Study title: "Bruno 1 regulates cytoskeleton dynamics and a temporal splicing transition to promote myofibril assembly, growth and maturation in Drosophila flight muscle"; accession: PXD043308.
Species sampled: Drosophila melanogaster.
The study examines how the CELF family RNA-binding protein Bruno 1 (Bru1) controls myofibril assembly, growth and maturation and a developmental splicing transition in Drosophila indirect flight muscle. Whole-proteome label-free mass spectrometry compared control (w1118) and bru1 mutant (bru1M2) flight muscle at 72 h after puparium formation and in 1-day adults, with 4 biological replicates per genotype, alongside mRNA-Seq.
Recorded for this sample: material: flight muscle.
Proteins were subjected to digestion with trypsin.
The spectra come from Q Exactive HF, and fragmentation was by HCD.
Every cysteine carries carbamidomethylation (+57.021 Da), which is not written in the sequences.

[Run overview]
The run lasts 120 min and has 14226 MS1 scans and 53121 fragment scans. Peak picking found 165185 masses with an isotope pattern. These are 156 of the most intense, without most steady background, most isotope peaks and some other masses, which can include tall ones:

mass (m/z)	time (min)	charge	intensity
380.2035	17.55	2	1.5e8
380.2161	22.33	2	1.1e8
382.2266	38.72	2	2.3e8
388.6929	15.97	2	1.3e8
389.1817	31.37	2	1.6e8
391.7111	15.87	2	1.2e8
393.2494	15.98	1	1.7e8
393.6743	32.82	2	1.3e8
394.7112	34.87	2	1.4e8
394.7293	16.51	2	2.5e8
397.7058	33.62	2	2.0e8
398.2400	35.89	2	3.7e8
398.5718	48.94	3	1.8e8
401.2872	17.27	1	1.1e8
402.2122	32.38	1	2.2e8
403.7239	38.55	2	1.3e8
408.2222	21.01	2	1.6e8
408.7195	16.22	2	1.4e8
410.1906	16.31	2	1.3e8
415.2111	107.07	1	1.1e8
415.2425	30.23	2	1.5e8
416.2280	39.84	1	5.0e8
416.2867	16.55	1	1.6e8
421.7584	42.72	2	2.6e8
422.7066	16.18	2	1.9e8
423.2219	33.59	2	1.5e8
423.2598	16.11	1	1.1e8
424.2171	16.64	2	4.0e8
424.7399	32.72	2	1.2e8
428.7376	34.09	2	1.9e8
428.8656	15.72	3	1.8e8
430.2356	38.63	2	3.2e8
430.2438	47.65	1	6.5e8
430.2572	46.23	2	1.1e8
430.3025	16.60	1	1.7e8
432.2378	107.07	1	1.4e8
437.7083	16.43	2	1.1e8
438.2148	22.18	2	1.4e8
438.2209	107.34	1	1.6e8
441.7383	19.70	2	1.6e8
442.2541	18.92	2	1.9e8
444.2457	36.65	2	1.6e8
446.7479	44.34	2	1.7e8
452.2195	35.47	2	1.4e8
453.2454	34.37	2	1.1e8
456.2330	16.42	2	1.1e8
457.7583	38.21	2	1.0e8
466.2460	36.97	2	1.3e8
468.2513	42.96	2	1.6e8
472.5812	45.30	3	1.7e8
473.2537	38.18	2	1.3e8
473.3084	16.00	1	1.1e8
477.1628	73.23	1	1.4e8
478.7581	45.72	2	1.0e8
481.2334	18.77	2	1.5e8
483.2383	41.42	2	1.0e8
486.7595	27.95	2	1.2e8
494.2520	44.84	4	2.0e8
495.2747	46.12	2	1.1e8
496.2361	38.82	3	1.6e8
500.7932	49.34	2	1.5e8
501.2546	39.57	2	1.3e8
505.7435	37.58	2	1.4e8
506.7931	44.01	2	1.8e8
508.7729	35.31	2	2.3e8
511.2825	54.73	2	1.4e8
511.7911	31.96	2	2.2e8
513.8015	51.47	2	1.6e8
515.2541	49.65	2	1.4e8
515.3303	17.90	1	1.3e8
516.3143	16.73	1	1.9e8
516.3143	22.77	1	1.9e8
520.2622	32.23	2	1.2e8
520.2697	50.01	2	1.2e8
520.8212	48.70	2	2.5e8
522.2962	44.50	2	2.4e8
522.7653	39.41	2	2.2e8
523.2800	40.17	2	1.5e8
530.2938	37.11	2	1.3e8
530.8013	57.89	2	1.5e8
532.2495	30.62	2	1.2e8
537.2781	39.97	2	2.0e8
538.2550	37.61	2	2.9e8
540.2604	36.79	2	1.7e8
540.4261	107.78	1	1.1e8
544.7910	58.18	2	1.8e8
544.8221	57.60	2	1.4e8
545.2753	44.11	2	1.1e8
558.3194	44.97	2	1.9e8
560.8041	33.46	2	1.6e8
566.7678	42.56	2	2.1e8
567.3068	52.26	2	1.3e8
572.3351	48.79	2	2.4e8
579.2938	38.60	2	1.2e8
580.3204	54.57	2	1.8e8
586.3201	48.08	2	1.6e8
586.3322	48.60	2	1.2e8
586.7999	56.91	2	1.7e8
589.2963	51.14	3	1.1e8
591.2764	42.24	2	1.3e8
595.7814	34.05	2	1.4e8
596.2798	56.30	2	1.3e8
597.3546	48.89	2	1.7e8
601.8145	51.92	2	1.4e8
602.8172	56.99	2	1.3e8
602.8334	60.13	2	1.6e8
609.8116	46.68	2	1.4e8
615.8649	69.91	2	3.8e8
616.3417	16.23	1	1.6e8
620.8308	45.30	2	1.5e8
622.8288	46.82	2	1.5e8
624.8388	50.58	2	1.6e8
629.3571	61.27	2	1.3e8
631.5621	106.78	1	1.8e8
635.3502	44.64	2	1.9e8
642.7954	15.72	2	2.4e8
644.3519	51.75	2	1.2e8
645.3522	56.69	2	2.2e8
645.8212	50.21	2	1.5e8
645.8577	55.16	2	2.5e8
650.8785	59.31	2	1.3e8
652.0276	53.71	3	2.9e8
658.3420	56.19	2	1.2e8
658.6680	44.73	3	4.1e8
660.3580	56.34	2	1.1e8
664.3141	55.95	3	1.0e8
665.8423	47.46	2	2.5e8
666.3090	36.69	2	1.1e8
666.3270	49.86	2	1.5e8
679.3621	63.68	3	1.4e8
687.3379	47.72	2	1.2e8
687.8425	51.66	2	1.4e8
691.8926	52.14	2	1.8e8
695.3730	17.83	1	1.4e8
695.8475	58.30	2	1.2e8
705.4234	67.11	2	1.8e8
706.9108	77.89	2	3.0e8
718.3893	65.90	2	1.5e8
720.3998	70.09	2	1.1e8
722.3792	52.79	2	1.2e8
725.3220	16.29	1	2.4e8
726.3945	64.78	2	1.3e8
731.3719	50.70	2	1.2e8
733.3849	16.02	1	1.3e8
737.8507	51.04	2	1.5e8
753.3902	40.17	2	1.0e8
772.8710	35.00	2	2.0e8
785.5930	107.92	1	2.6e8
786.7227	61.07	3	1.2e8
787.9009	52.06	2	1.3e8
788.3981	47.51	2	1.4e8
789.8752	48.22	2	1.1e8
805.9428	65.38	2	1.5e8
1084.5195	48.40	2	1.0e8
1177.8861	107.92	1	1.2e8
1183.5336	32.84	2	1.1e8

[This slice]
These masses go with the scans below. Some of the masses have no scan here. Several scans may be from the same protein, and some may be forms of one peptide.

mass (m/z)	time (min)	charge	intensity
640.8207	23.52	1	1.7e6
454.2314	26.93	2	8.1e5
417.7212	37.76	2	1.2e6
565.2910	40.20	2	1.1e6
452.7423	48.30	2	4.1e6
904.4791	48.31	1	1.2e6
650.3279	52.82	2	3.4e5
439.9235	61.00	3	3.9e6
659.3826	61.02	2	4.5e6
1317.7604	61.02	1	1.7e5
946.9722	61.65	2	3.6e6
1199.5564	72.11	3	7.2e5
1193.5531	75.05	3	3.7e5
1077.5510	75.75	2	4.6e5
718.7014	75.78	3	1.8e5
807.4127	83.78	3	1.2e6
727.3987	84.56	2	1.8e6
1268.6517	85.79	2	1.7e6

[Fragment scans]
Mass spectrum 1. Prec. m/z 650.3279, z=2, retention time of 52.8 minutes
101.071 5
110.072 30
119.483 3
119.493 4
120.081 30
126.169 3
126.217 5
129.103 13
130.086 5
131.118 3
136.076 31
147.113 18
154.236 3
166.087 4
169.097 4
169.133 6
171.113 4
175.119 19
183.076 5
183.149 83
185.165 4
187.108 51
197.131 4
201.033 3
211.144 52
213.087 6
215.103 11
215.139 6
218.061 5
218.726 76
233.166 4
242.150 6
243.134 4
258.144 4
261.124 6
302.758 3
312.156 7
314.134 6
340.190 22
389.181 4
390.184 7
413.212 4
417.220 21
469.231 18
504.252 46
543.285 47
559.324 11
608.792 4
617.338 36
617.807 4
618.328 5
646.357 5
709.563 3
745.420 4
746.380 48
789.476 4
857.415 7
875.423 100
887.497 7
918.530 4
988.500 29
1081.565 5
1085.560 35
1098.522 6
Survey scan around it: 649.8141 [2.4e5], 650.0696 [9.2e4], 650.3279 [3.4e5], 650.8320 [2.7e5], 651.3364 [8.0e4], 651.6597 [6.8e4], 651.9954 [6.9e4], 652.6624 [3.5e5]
Peaks accounted for:
ion	m/z
y1 +R	175.119
y4 +GNA	417.220
y5 +S	504.252
y6 +L	617.338
y7 +E	746.380
y8 +E	875.423
y9 +L	988.500
y10 +P	1085.560
y10++	543.285
b2 +DV	215.103
b3 +P	312.156
y8-H2O	857.415
a2	187.108
internal PL-CO	183.149
internal PL	211.144
internal LE-CO	215.139
internal LE	243.134
internal LSG	258.144
internal PLEE	469.231
Shortlist:
1. DVPLEELSGNAR: 99%
From: Globin (glob1, Q9U1K3)

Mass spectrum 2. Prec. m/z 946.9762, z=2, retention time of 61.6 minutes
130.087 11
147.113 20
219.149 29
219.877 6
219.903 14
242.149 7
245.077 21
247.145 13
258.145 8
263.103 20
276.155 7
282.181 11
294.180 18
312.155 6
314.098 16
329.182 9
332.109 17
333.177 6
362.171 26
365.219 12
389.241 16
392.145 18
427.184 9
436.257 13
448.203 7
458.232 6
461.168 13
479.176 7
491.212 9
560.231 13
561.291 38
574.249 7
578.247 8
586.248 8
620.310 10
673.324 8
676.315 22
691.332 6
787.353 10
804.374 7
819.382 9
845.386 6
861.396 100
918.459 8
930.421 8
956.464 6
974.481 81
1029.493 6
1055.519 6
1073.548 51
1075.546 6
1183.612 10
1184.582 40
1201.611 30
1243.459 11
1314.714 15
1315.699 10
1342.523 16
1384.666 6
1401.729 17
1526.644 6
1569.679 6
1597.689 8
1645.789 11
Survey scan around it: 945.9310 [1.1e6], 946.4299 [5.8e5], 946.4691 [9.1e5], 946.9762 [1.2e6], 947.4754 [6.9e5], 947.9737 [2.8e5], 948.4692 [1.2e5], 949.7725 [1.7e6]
Peaks accounted for:
ion	m/z
y1 +K	147.113
y2 +E	276.155
y3 +L	389.241
y5 +GD	561.291
y6 +D	676.315
y7 +Q	804.374
y8 +G	861.396
y9 +L	974.481
y10 +V	1073.548
y11 +Q	1201.611
y13 +SI	1401.729
y15 +DE	1645.789
b2 +VF	247.145
b3 +D	362.171
b4 +E	491.212
b5 +S	578.247
b6 +I	691.332
b7 +Q	819.382
b8 +V	918.459
y1-NH3	130.087
y2-H2O	258.145
y7-NH3	787.353
y9-H2O	956.464
y11-NH3	1184.582
b5-H2O	560.231
b6-H2O	673.324
a2	219.149
internal IQ	242.149
internal DE	245.077
internal FD	263.103
internal DES-H2O	314.098
internal SIQ	329.182
internal DES	332.109
internal FDE	392.145
internal FDES	479.176
Shortlist:
1. VFDESIQVLGQDGDLEK with an M+1 precursor: 90%
From: Globin (glob1, Q9U1K3)

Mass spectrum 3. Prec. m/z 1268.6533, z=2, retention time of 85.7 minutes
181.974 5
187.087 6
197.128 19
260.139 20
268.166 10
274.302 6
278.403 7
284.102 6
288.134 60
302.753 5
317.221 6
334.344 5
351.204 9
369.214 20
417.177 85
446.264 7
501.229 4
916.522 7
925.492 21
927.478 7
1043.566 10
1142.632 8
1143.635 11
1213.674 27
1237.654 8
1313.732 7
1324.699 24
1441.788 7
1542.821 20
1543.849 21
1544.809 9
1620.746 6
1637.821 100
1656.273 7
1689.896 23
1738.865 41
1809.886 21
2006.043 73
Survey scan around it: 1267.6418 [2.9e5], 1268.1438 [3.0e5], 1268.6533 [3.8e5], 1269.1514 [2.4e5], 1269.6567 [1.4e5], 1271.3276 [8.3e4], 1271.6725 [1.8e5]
Peaks accounted for:
ion	m/z
y7	925.492
y11	1237.654
y12 +S	1324.699
y15 +PTD	1637.821
y16 +T	1738.865
y17 +A	1809.886
y19 +PV	2006.043
b2 +TW	288.134
b3 +E	417.177
a2	260.139
internal PV	197.128
internal PVA	268.166
internal PVAT	369.214
Shortlist:
1. TWEIPVATPTDSGAAILTQFFNR with an M+1 precursor: 90%
From: Globin (glob1, Q9U1K3)

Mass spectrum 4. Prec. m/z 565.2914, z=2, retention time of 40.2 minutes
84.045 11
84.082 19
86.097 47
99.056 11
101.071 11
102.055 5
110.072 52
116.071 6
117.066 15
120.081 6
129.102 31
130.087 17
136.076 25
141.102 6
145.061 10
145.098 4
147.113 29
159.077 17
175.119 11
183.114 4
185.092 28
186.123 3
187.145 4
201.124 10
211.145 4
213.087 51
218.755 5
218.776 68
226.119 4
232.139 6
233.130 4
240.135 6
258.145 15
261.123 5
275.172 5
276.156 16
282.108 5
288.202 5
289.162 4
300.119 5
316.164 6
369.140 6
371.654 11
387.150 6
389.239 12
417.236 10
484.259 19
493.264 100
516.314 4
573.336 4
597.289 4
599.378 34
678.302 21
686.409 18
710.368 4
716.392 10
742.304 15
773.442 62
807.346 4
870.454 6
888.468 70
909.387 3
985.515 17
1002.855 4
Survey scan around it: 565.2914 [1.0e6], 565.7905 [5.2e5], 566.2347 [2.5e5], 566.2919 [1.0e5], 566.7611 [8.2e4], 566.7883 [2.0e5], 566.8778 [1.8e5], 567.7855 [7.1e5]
Peaks accounted for:
ion	m/z
y1 +K	147.113
y2 +E	276.156
y3 +L	389.239
y5 +PL	599.378
y6 +S	686.409
y7 +S	773.442
y8 +D	888.468
y9 +P	985.515
y9++	493.264
b2 +GS	145.061
y1-H2O	129.102
y1-NH3	130.087
y2-H2O	258.145
y8-H2O	870.454
y9-H2O++	484.259
a2	117.066
internal SP	185.092
internal PL	211.145
internal PD	213.087
internal SPD-H2O	282.108
internal SPD	300.119
internal SPDS	387.150
internal PDSSPL	597.289
imm E-H2O	84.045
imm K-NH3	84.082
imm L/I	86.097
imm E	102.055
Shortlist:
1. GSPDSSPLLEK: 99%
From: RH25769p (santa-maria-RA, C9QPI3)

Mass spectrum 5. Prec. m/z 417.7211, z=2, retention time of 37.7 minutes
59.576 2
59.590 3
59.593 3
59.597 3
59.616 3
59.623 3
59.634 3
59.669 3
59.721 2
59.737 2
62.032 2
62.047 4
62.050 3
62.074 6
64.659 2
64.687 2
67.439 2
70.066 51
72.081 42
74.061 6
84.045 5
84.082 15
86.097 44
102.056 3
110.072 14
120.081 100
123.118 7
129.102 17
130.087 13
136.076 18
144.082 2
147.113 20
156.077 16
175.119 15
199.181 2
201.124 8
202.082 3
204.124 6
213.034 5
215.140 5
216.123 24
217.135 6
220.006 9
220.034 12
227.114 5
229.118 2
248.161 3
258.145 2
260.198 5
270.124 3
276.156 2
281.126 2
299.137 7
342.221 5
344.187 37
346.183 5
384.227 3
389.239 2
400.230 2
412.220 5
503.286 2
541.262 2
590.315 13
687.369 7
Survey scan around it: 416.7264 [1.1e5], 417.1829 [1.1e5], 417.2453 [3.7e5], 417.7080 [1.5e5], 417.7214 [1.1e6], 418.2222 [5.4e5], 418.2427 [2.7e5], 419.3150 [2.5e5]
Peaks accounted for:
ion	m/z
y1 +K	147.113
y2 +E	276.156
y3 +L	389.239
y4 +N	503.286
y5 +S	590.315
y6 +P	687.369
y6++	344.187
y1-H2O	129.102
y1-NH3	130.087
y2-H2O	258.145
a2	217.135
internal SN	202.082
internal PSN-H2O	281.126
internal PSN	299.137
internal PSNL	412.220
internal PSNLE	541.262
imm P	70.066
imm E-H2O	84.045
imm K-NH3	84.082
imm L/I	86.097
imm E	102.056
imm F	120.081
Shortlist:
1. FPSNLEK: 99%
From: Globin (glob1, Q9U1K3)

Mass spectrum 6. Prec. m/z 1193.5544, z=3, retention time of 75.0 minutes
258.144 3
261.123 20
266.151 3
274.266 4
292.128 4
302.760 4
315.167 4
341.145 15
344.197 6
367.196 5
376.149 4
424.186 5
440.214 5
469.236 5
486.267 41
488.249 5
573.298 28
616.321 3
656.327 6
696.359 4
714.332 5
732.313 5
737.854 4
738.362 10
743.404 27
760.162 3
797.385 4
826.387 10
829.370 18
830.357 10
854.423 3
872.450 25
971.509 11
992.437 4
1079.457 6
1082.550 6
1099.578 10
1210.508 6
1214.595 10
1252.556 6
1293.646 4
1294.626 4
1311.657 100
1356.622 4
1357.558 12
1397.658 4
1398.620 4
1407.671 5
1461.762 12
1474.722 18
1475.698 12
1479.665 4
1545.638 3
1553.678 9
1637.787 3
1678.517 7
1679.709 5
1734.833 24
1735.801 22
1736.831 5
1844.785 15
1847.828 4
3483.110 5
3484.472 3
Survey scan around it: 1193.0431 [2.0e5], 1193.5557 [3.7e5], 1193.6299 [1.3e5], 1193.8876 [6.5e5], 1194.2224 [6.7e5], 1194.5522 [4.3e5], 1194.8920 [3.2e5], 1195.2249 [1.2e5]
Peaks accounted for:
ion	m/z
y4	486.267
y5 +S	573.298
y7 +GL	743.404
y8 +E	872.450
y9 +V	971.509
y10 +Q	1099.578
y11 +D	1214.595
y12 +P	1311.657
y12++	656.327
y13 +Y	1474.722
y13++	737.854
y14 +Y	1637.787
y15 +P	1734.833
b3 +FGS	292.128
b5 +PV	488.249
b12	1397.658
b16	1844.785
y2-NH3	258.144
y4-NH3	469.236
y8-H2O	854.423
y10-NH3	1082.550
y12-H2O	1293.646
y12-NH3	1294.626
y24-NH3++	1398.620
internal YP	261.123
internal PDQ	341.145
internal PVF	344.197
internal DPY	376.149
internal PYY	424.186
internal PDQV	440.214
internal PHFFNA	714.332
Shortlist:
1. FGSPVFMSYPHFFNADPYYPDQVEGLSPNQK: 90%
From: RH25769p (santa-maria-RA, C9QPI3)

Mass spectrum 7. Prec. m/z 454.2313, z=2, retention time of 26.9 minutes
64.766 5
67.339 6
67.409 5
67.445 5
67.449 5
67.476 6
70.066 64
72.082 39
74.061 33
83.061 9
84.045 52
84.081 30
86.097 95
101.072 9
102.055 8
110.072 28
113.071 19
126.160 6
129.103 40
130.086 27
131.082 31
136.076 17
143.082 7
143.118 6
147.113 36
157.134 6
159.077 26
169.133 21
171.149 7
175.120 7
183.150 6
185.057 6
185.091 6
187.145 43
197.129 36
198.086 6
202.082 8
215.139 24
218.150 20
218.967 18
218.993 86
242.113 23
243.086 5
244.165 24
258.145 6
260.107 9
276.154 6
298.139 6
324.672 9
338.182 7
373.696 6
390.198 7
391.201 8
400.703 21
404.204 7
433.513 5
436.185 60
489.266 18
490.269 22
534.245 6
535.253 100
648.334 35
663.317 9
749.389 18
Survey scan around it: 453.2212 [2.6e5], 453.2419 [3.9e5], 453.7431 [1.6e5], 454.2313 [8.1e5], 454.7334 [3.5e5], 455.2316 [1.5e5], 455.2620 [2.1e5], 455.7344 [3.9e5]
Peaks accounted for:
ion	m/z
y1 +K	147.113
y2 +E	276.154
y3 +C	436.185
y4 +V	535.253
y5 +L	648.334
y5++	324.672
y6 +T	749.389
b2 +AS	159.077
y1-H2O	129.103
y1-NH3	130.086
y2-H2O	258.145
b3-H2O	242.113
a2	131.082
imm V	72.082
imm T	74.061
imm E-H2O	84.045
imm K-NH3	84.081
imm L/I	86.097
imm E	102.055
Shortlist:
1. ASTLVCEK: 99%
From: RH25769p (santa-maria-RA, C9QPI3)

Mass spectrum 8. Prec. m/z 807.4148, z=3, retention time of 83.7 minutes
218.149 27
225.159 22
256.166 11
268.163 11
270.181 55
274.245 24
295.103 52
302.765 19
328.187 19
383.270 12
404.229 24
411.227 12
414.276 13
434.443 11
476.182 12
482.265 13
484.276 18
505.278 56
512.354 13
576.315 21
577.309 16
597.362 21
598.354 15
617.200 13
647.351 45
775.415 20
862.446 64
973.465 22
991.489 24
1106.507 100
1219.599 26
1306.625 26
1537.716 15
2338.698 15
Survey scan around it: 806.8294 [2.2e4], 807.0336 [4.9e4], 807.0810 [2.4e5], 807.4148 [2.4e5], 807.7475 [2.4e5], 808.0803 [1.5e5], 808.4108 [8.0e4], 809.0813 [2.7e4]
Peaks accounted for:
ion	m/z
y2 +AK	218.149
y3 +W	404.229
y4 +T	505.278
y5 +A	576.315
y6 +A	647.351
y7 +Q	775.415
y8 +S	862.446
y9 +E	991.489
y10 +D	1106.507
y11 +L	1219.599
y12 +S	1306.625
y14 +AC	1537.716
b3 +GVI	270.181
b4 +L	383.270
b6 +DV	597.362
y9-H2O	973.465
internal LDV	328.187
internal CSLD	476.182
Shortlist:
1. GVILDVLTAACSLDESQAATWAK with an M+1 precursor: 99%
From: Globin (glob1, Q9U1K3)

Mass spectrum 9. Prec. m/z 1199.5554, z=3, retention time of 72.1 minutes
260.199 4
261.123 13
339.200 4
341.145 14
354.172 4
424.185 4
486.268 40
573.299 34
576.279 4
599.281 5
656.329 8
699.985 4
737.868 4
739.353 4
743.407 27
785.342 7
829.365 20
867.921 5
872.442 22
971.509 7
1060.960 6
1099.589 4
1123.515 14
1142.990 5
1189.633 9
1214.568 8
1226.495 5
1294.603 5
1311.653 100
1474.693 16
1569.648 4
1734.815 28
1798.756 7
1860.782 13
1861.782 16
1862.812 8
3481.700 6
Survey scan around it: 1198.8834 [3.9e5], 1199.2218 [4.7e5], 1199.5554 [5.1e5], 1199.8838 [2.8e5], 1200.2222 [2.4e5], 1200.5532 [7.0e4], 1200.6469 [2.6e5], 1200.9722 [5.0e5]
Peaks accounted for:
ion	m/z
y4	486.268
y5 +S	573.299
y7 +GL	743.407
y8 +E	872.442
y9 +V	971.509
y10 +Q	1099.589
y12 +PD	1311.653
y12++	656.329
y13 +Y	1474.693
y13++	737.868
y15 +PY	1734.815
y15++	867.921
b16	1860.782
b18++ +PY	1060.960
y11-NH3++	599.281
y12-NH3	1294.603
b14-NH3++	829.365
internal YP	261.123
internal PDQ	341.145
internal PYY	424.185
b16 isotope	1861.782
Shortlist:
1. FGSPVFM(ox)SYPHFFNADPYYPDQVEGLSPNQK with an M+2 precursor: 85%
From: RH25769p (santa-maria-RA, C9QPI3)

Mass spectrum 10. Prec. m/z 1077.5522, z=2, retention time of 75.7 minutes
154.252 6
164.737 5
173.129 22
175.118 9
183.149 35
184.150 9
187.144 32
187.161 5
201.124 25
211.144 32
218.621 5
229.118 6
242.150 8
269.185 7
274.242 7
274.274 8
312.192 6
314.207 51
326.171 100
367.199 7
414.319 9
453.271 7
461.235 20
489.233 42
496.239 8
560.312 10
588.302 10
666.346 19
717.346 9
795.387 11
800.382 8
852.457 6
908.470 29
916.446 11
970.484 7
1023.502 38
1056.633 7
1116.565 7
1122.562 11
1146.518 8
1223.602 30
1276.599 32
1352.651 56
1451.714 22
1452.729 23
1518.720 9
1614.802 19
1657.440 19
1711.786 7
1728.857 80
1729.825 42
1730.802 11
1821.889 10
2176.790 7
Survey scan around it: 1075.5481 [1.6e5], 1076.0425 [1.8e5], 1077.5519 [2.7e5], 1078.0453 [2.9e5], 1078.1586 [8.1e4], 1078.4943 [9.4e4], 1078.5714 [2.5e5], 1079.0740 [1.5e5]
Peaks accounted for:
ion	m/z
y3 +GYK	367.199
y4 +E	496.239
y6 +GL	666.346
y7 +E	795.387
y8 +I	908.470
y9 +D	1023.502
y10 +V	1122.562
y11 +T	1223.602
y12 +E	1352.651
y13 +V	1451.714
y14 +Y	1614.802
y15 +D	1729.825
y17++ +PL	970.484
b3 +TIP	312.192
y15-H2O	1711.786
a2	187.144
internal PLD	326.171
internal PLDY	489.233
internal PLDYV	588.302
internal PLDYVE	717.346
y13 isotope	1452.729
Shortlist:
1. TIPLDYVETVDIEGLEGYK: 99%
From: RH25769p (santa-maria-RA, C9QPI3)

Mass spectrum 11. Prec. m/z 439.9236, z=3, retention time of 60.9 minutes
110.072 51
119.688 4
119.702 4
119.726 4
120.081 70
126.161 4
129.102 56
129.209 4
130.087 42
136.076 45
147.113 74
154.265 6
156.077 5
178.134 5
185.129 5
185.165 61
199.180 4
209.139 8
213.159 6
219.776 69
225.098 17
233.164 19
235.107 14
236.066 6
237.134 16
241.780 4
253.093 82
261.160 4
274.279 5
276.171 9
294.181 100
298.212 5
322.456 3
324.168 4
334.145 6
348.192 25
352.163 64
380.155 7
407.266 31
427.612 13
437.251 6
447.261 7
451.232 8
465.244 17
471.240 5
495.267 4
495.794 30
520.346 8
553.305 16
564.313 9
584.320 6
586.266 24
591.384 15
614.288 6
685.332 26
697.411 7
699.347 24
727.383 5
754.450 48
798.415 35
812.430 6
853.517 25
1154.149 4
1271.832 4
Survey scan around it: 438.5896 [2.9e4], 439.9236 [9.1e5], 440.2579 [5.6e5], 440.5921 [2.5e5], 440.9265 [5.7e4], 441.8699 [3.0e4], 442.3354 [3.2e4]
Peaks accounted for:
ion	m/z
y1 +K	147.113
y2 +F	294.181
y3 +I	407.266
y4 +I	520.346
y5 +A	591.384
y6 +Y	754.450
y7 +V	853.517
y8++ +H	495.794
y9++ +D	553.305
b2 +LV	213.159
b4 +DH	465.244
b5 +V	564.313
b6 +Y	727.383
b7 +A	798.415
y1-H2O	129.102
y1-NH3	130.087
y2-H2O	276.171
a2	185.165
a4	437.251
internal AI	185.129
internal HV-CO	209.139
internal DH-CO	225.098
internal IF-CO	233.164
internal YA	235.107
internal HV	237.134
internal DH	253.093
internal IF	261.160
internal AII	298.212
internal YAI	348.192
internal VDH	352.163
internal VYAI	447.261
internal VDHV	451.232
imm H	110.072
imm F	120.081
imm Y	136.076
Shortlist:
1. LVDHVYAIIFK: 99%
From: Globin (glob1, Q9U1K3)

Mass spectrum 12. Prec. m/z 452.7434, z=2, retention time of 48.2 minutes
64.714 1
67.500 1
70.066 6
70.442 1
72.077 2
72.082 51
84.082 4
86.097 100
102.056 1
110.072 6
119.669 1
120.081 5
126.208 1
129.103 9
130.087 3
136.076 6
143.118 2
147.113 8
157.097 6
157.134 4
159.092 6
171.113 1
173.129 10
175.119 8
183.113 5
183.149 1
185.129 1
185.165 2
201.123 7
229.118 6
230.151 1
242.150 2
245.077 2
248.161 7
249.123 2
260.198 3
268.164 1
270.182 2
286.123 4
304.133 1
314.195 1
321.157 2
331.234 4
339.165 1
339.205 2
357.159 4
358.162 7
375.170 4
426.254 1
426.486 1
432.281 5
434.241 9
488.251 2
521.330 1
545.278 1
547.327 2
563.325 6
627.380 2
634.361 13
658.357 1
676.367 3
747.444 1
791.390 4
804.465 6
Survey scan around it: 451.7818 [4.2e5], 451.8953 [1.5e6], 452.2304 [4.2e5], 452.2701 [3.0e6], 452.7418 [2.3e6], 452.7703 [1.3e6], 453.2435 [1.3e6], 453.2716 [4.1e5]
Peaks accounted for:
ion	m/z
y1 +K	147.113
y2 +T	248.161
y3 +W	434.241
y4 +I	547.327
y5 +E	676.367
y6 +D	791.390
b2 +LD	229.118
b3 +E	358.162
y1-H2O	129.103
y1-NH3	130.087
y2-H2O	230.151
y5-H2O	658.357
a2	201.123
internal DE	245.077
imm K-NH3	84.082
imm L/I	86.097
imm E	102.056
imm W	159.092
Shortlist:
1. LDEIWTK: 99%
From: Globin (glob1, Q9U1K3)
Likely also present: VGIAMTAIK/2 at m/z 452.27, with b2 157.097, y2 260.198, b3 270.182, y3 331.234, y4 432.281, y5 563.325, y6 634.361, y7 747.444, y8 804.465

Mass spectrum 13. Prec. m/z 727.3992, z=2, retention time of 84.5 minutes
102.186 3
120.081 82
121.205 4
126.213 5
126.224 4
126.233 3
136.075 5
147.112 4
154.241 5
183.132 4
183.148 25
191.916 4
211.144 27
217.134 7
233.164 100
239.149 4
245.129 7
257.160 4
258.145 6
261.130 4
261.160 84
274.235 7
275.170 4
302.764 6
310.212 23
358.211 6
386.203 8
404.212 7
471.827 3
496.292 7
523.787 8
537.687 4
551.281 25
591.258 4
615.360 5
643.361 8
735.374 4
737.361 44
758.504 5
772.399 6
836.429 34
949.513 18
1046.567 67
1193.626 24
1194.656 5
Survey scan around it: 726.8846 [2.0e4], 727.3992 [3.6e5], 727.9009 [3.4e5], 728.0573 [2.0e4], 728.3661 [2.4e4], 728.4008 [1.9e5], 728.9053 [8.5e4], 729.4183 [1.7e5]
Peaks accounted for:
ion	m/z
y1 +K	147.112
y2 +Q	275.170
y3 +E	404.212
y4 +F	551.281
y5 +W	737.361
y6 +V	836.429
y7 +L	949.513
y8 +P	1046.567
y8++	523.787
y9 +F	1193.626
b2 +IF	261.160
y2-H2O	257.160
y2-NH3	258.145
y3-H2O	386.203
a2	233.164
internal PL-CO	183.148
internal PL	211.144
internal FP-CO	217.134
internal FP	245.129
internal PLV	310.212
internal FPL	358.211
internal PLVW	496.292
internal WFEQ	591.258
internal PLVWF	643.361
internal PLVWFE	772.399
imm F	120.081
Shortlist:
1. IFFPLVWFEQK: 99%
From: RH25769p (santa-maria-RA, C9QPI3)

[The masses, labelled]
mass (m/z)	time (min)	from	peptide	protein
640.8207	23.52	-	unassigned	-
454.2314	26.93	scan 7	ASTLVCEK	santa-maria-RA
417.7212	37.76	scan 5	FPSNLEK	glob1
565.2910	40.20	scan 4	GSPDSSPLLEK	santa-maria-RA
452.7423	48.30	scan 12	LDEIWTK	glob1
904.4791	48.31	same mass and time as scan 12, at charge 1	LDEIWTK	glob1
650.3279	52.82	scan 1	DVPLEELSGNAR	glob1
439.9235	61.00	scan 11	LVDHVYAIIFK	glob1
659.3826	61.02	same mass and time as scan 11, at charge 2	LVDHVYAIIFK	glob1
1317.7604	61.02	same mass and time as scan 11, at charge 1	LVDHVYAIIFK	glob1
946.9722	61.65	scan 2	VFDESIQVLGQDGDLEK with an M+1 precursor	glob1
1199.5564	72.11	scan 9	FGSPVFM(ox)SYPHFFNADPYYPDQVEGLSPNQK with an M+2 precursor	santa-maria-RA
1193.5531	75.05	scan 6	FGSPVFMSYPHFFNADPYYPDQVEGLSPNQK	santa-maria-RA
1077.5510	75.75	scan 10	TIPLDYVETVDIEGLEGYK	santa-maria-RA
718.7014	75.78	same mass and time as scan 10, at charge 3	TIPLDYVETVDIEGLEGYK	santa-maria-RA
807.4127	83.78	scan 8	GVILDVLTAACSLDESQAATWAK with an M+1 precursor	glob1
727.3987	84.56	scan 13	IFFPLVWFEQK	santa-maria-RA
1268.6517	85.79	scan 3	TWEIPVATPTDSGAAILTQFFNR with an M+1 precursor	glob1

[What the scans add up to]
- Scans 1, 2, 3, 5, 8, 11 and 12: 7 peptides of Globin (glob1, Q9U1K3). These scans cover residues 12-41, 46-57, 68-91 and 111-144 of its 153 residues.
- Scans 4, 6, 7, 9, 10 and 13: 5 peptides of RH25769p (santa-maria-RA, C9QPI3). These scans cover residues 294-312, 350-380, 423-433, 514-521 and 525-535 of its 563 residues.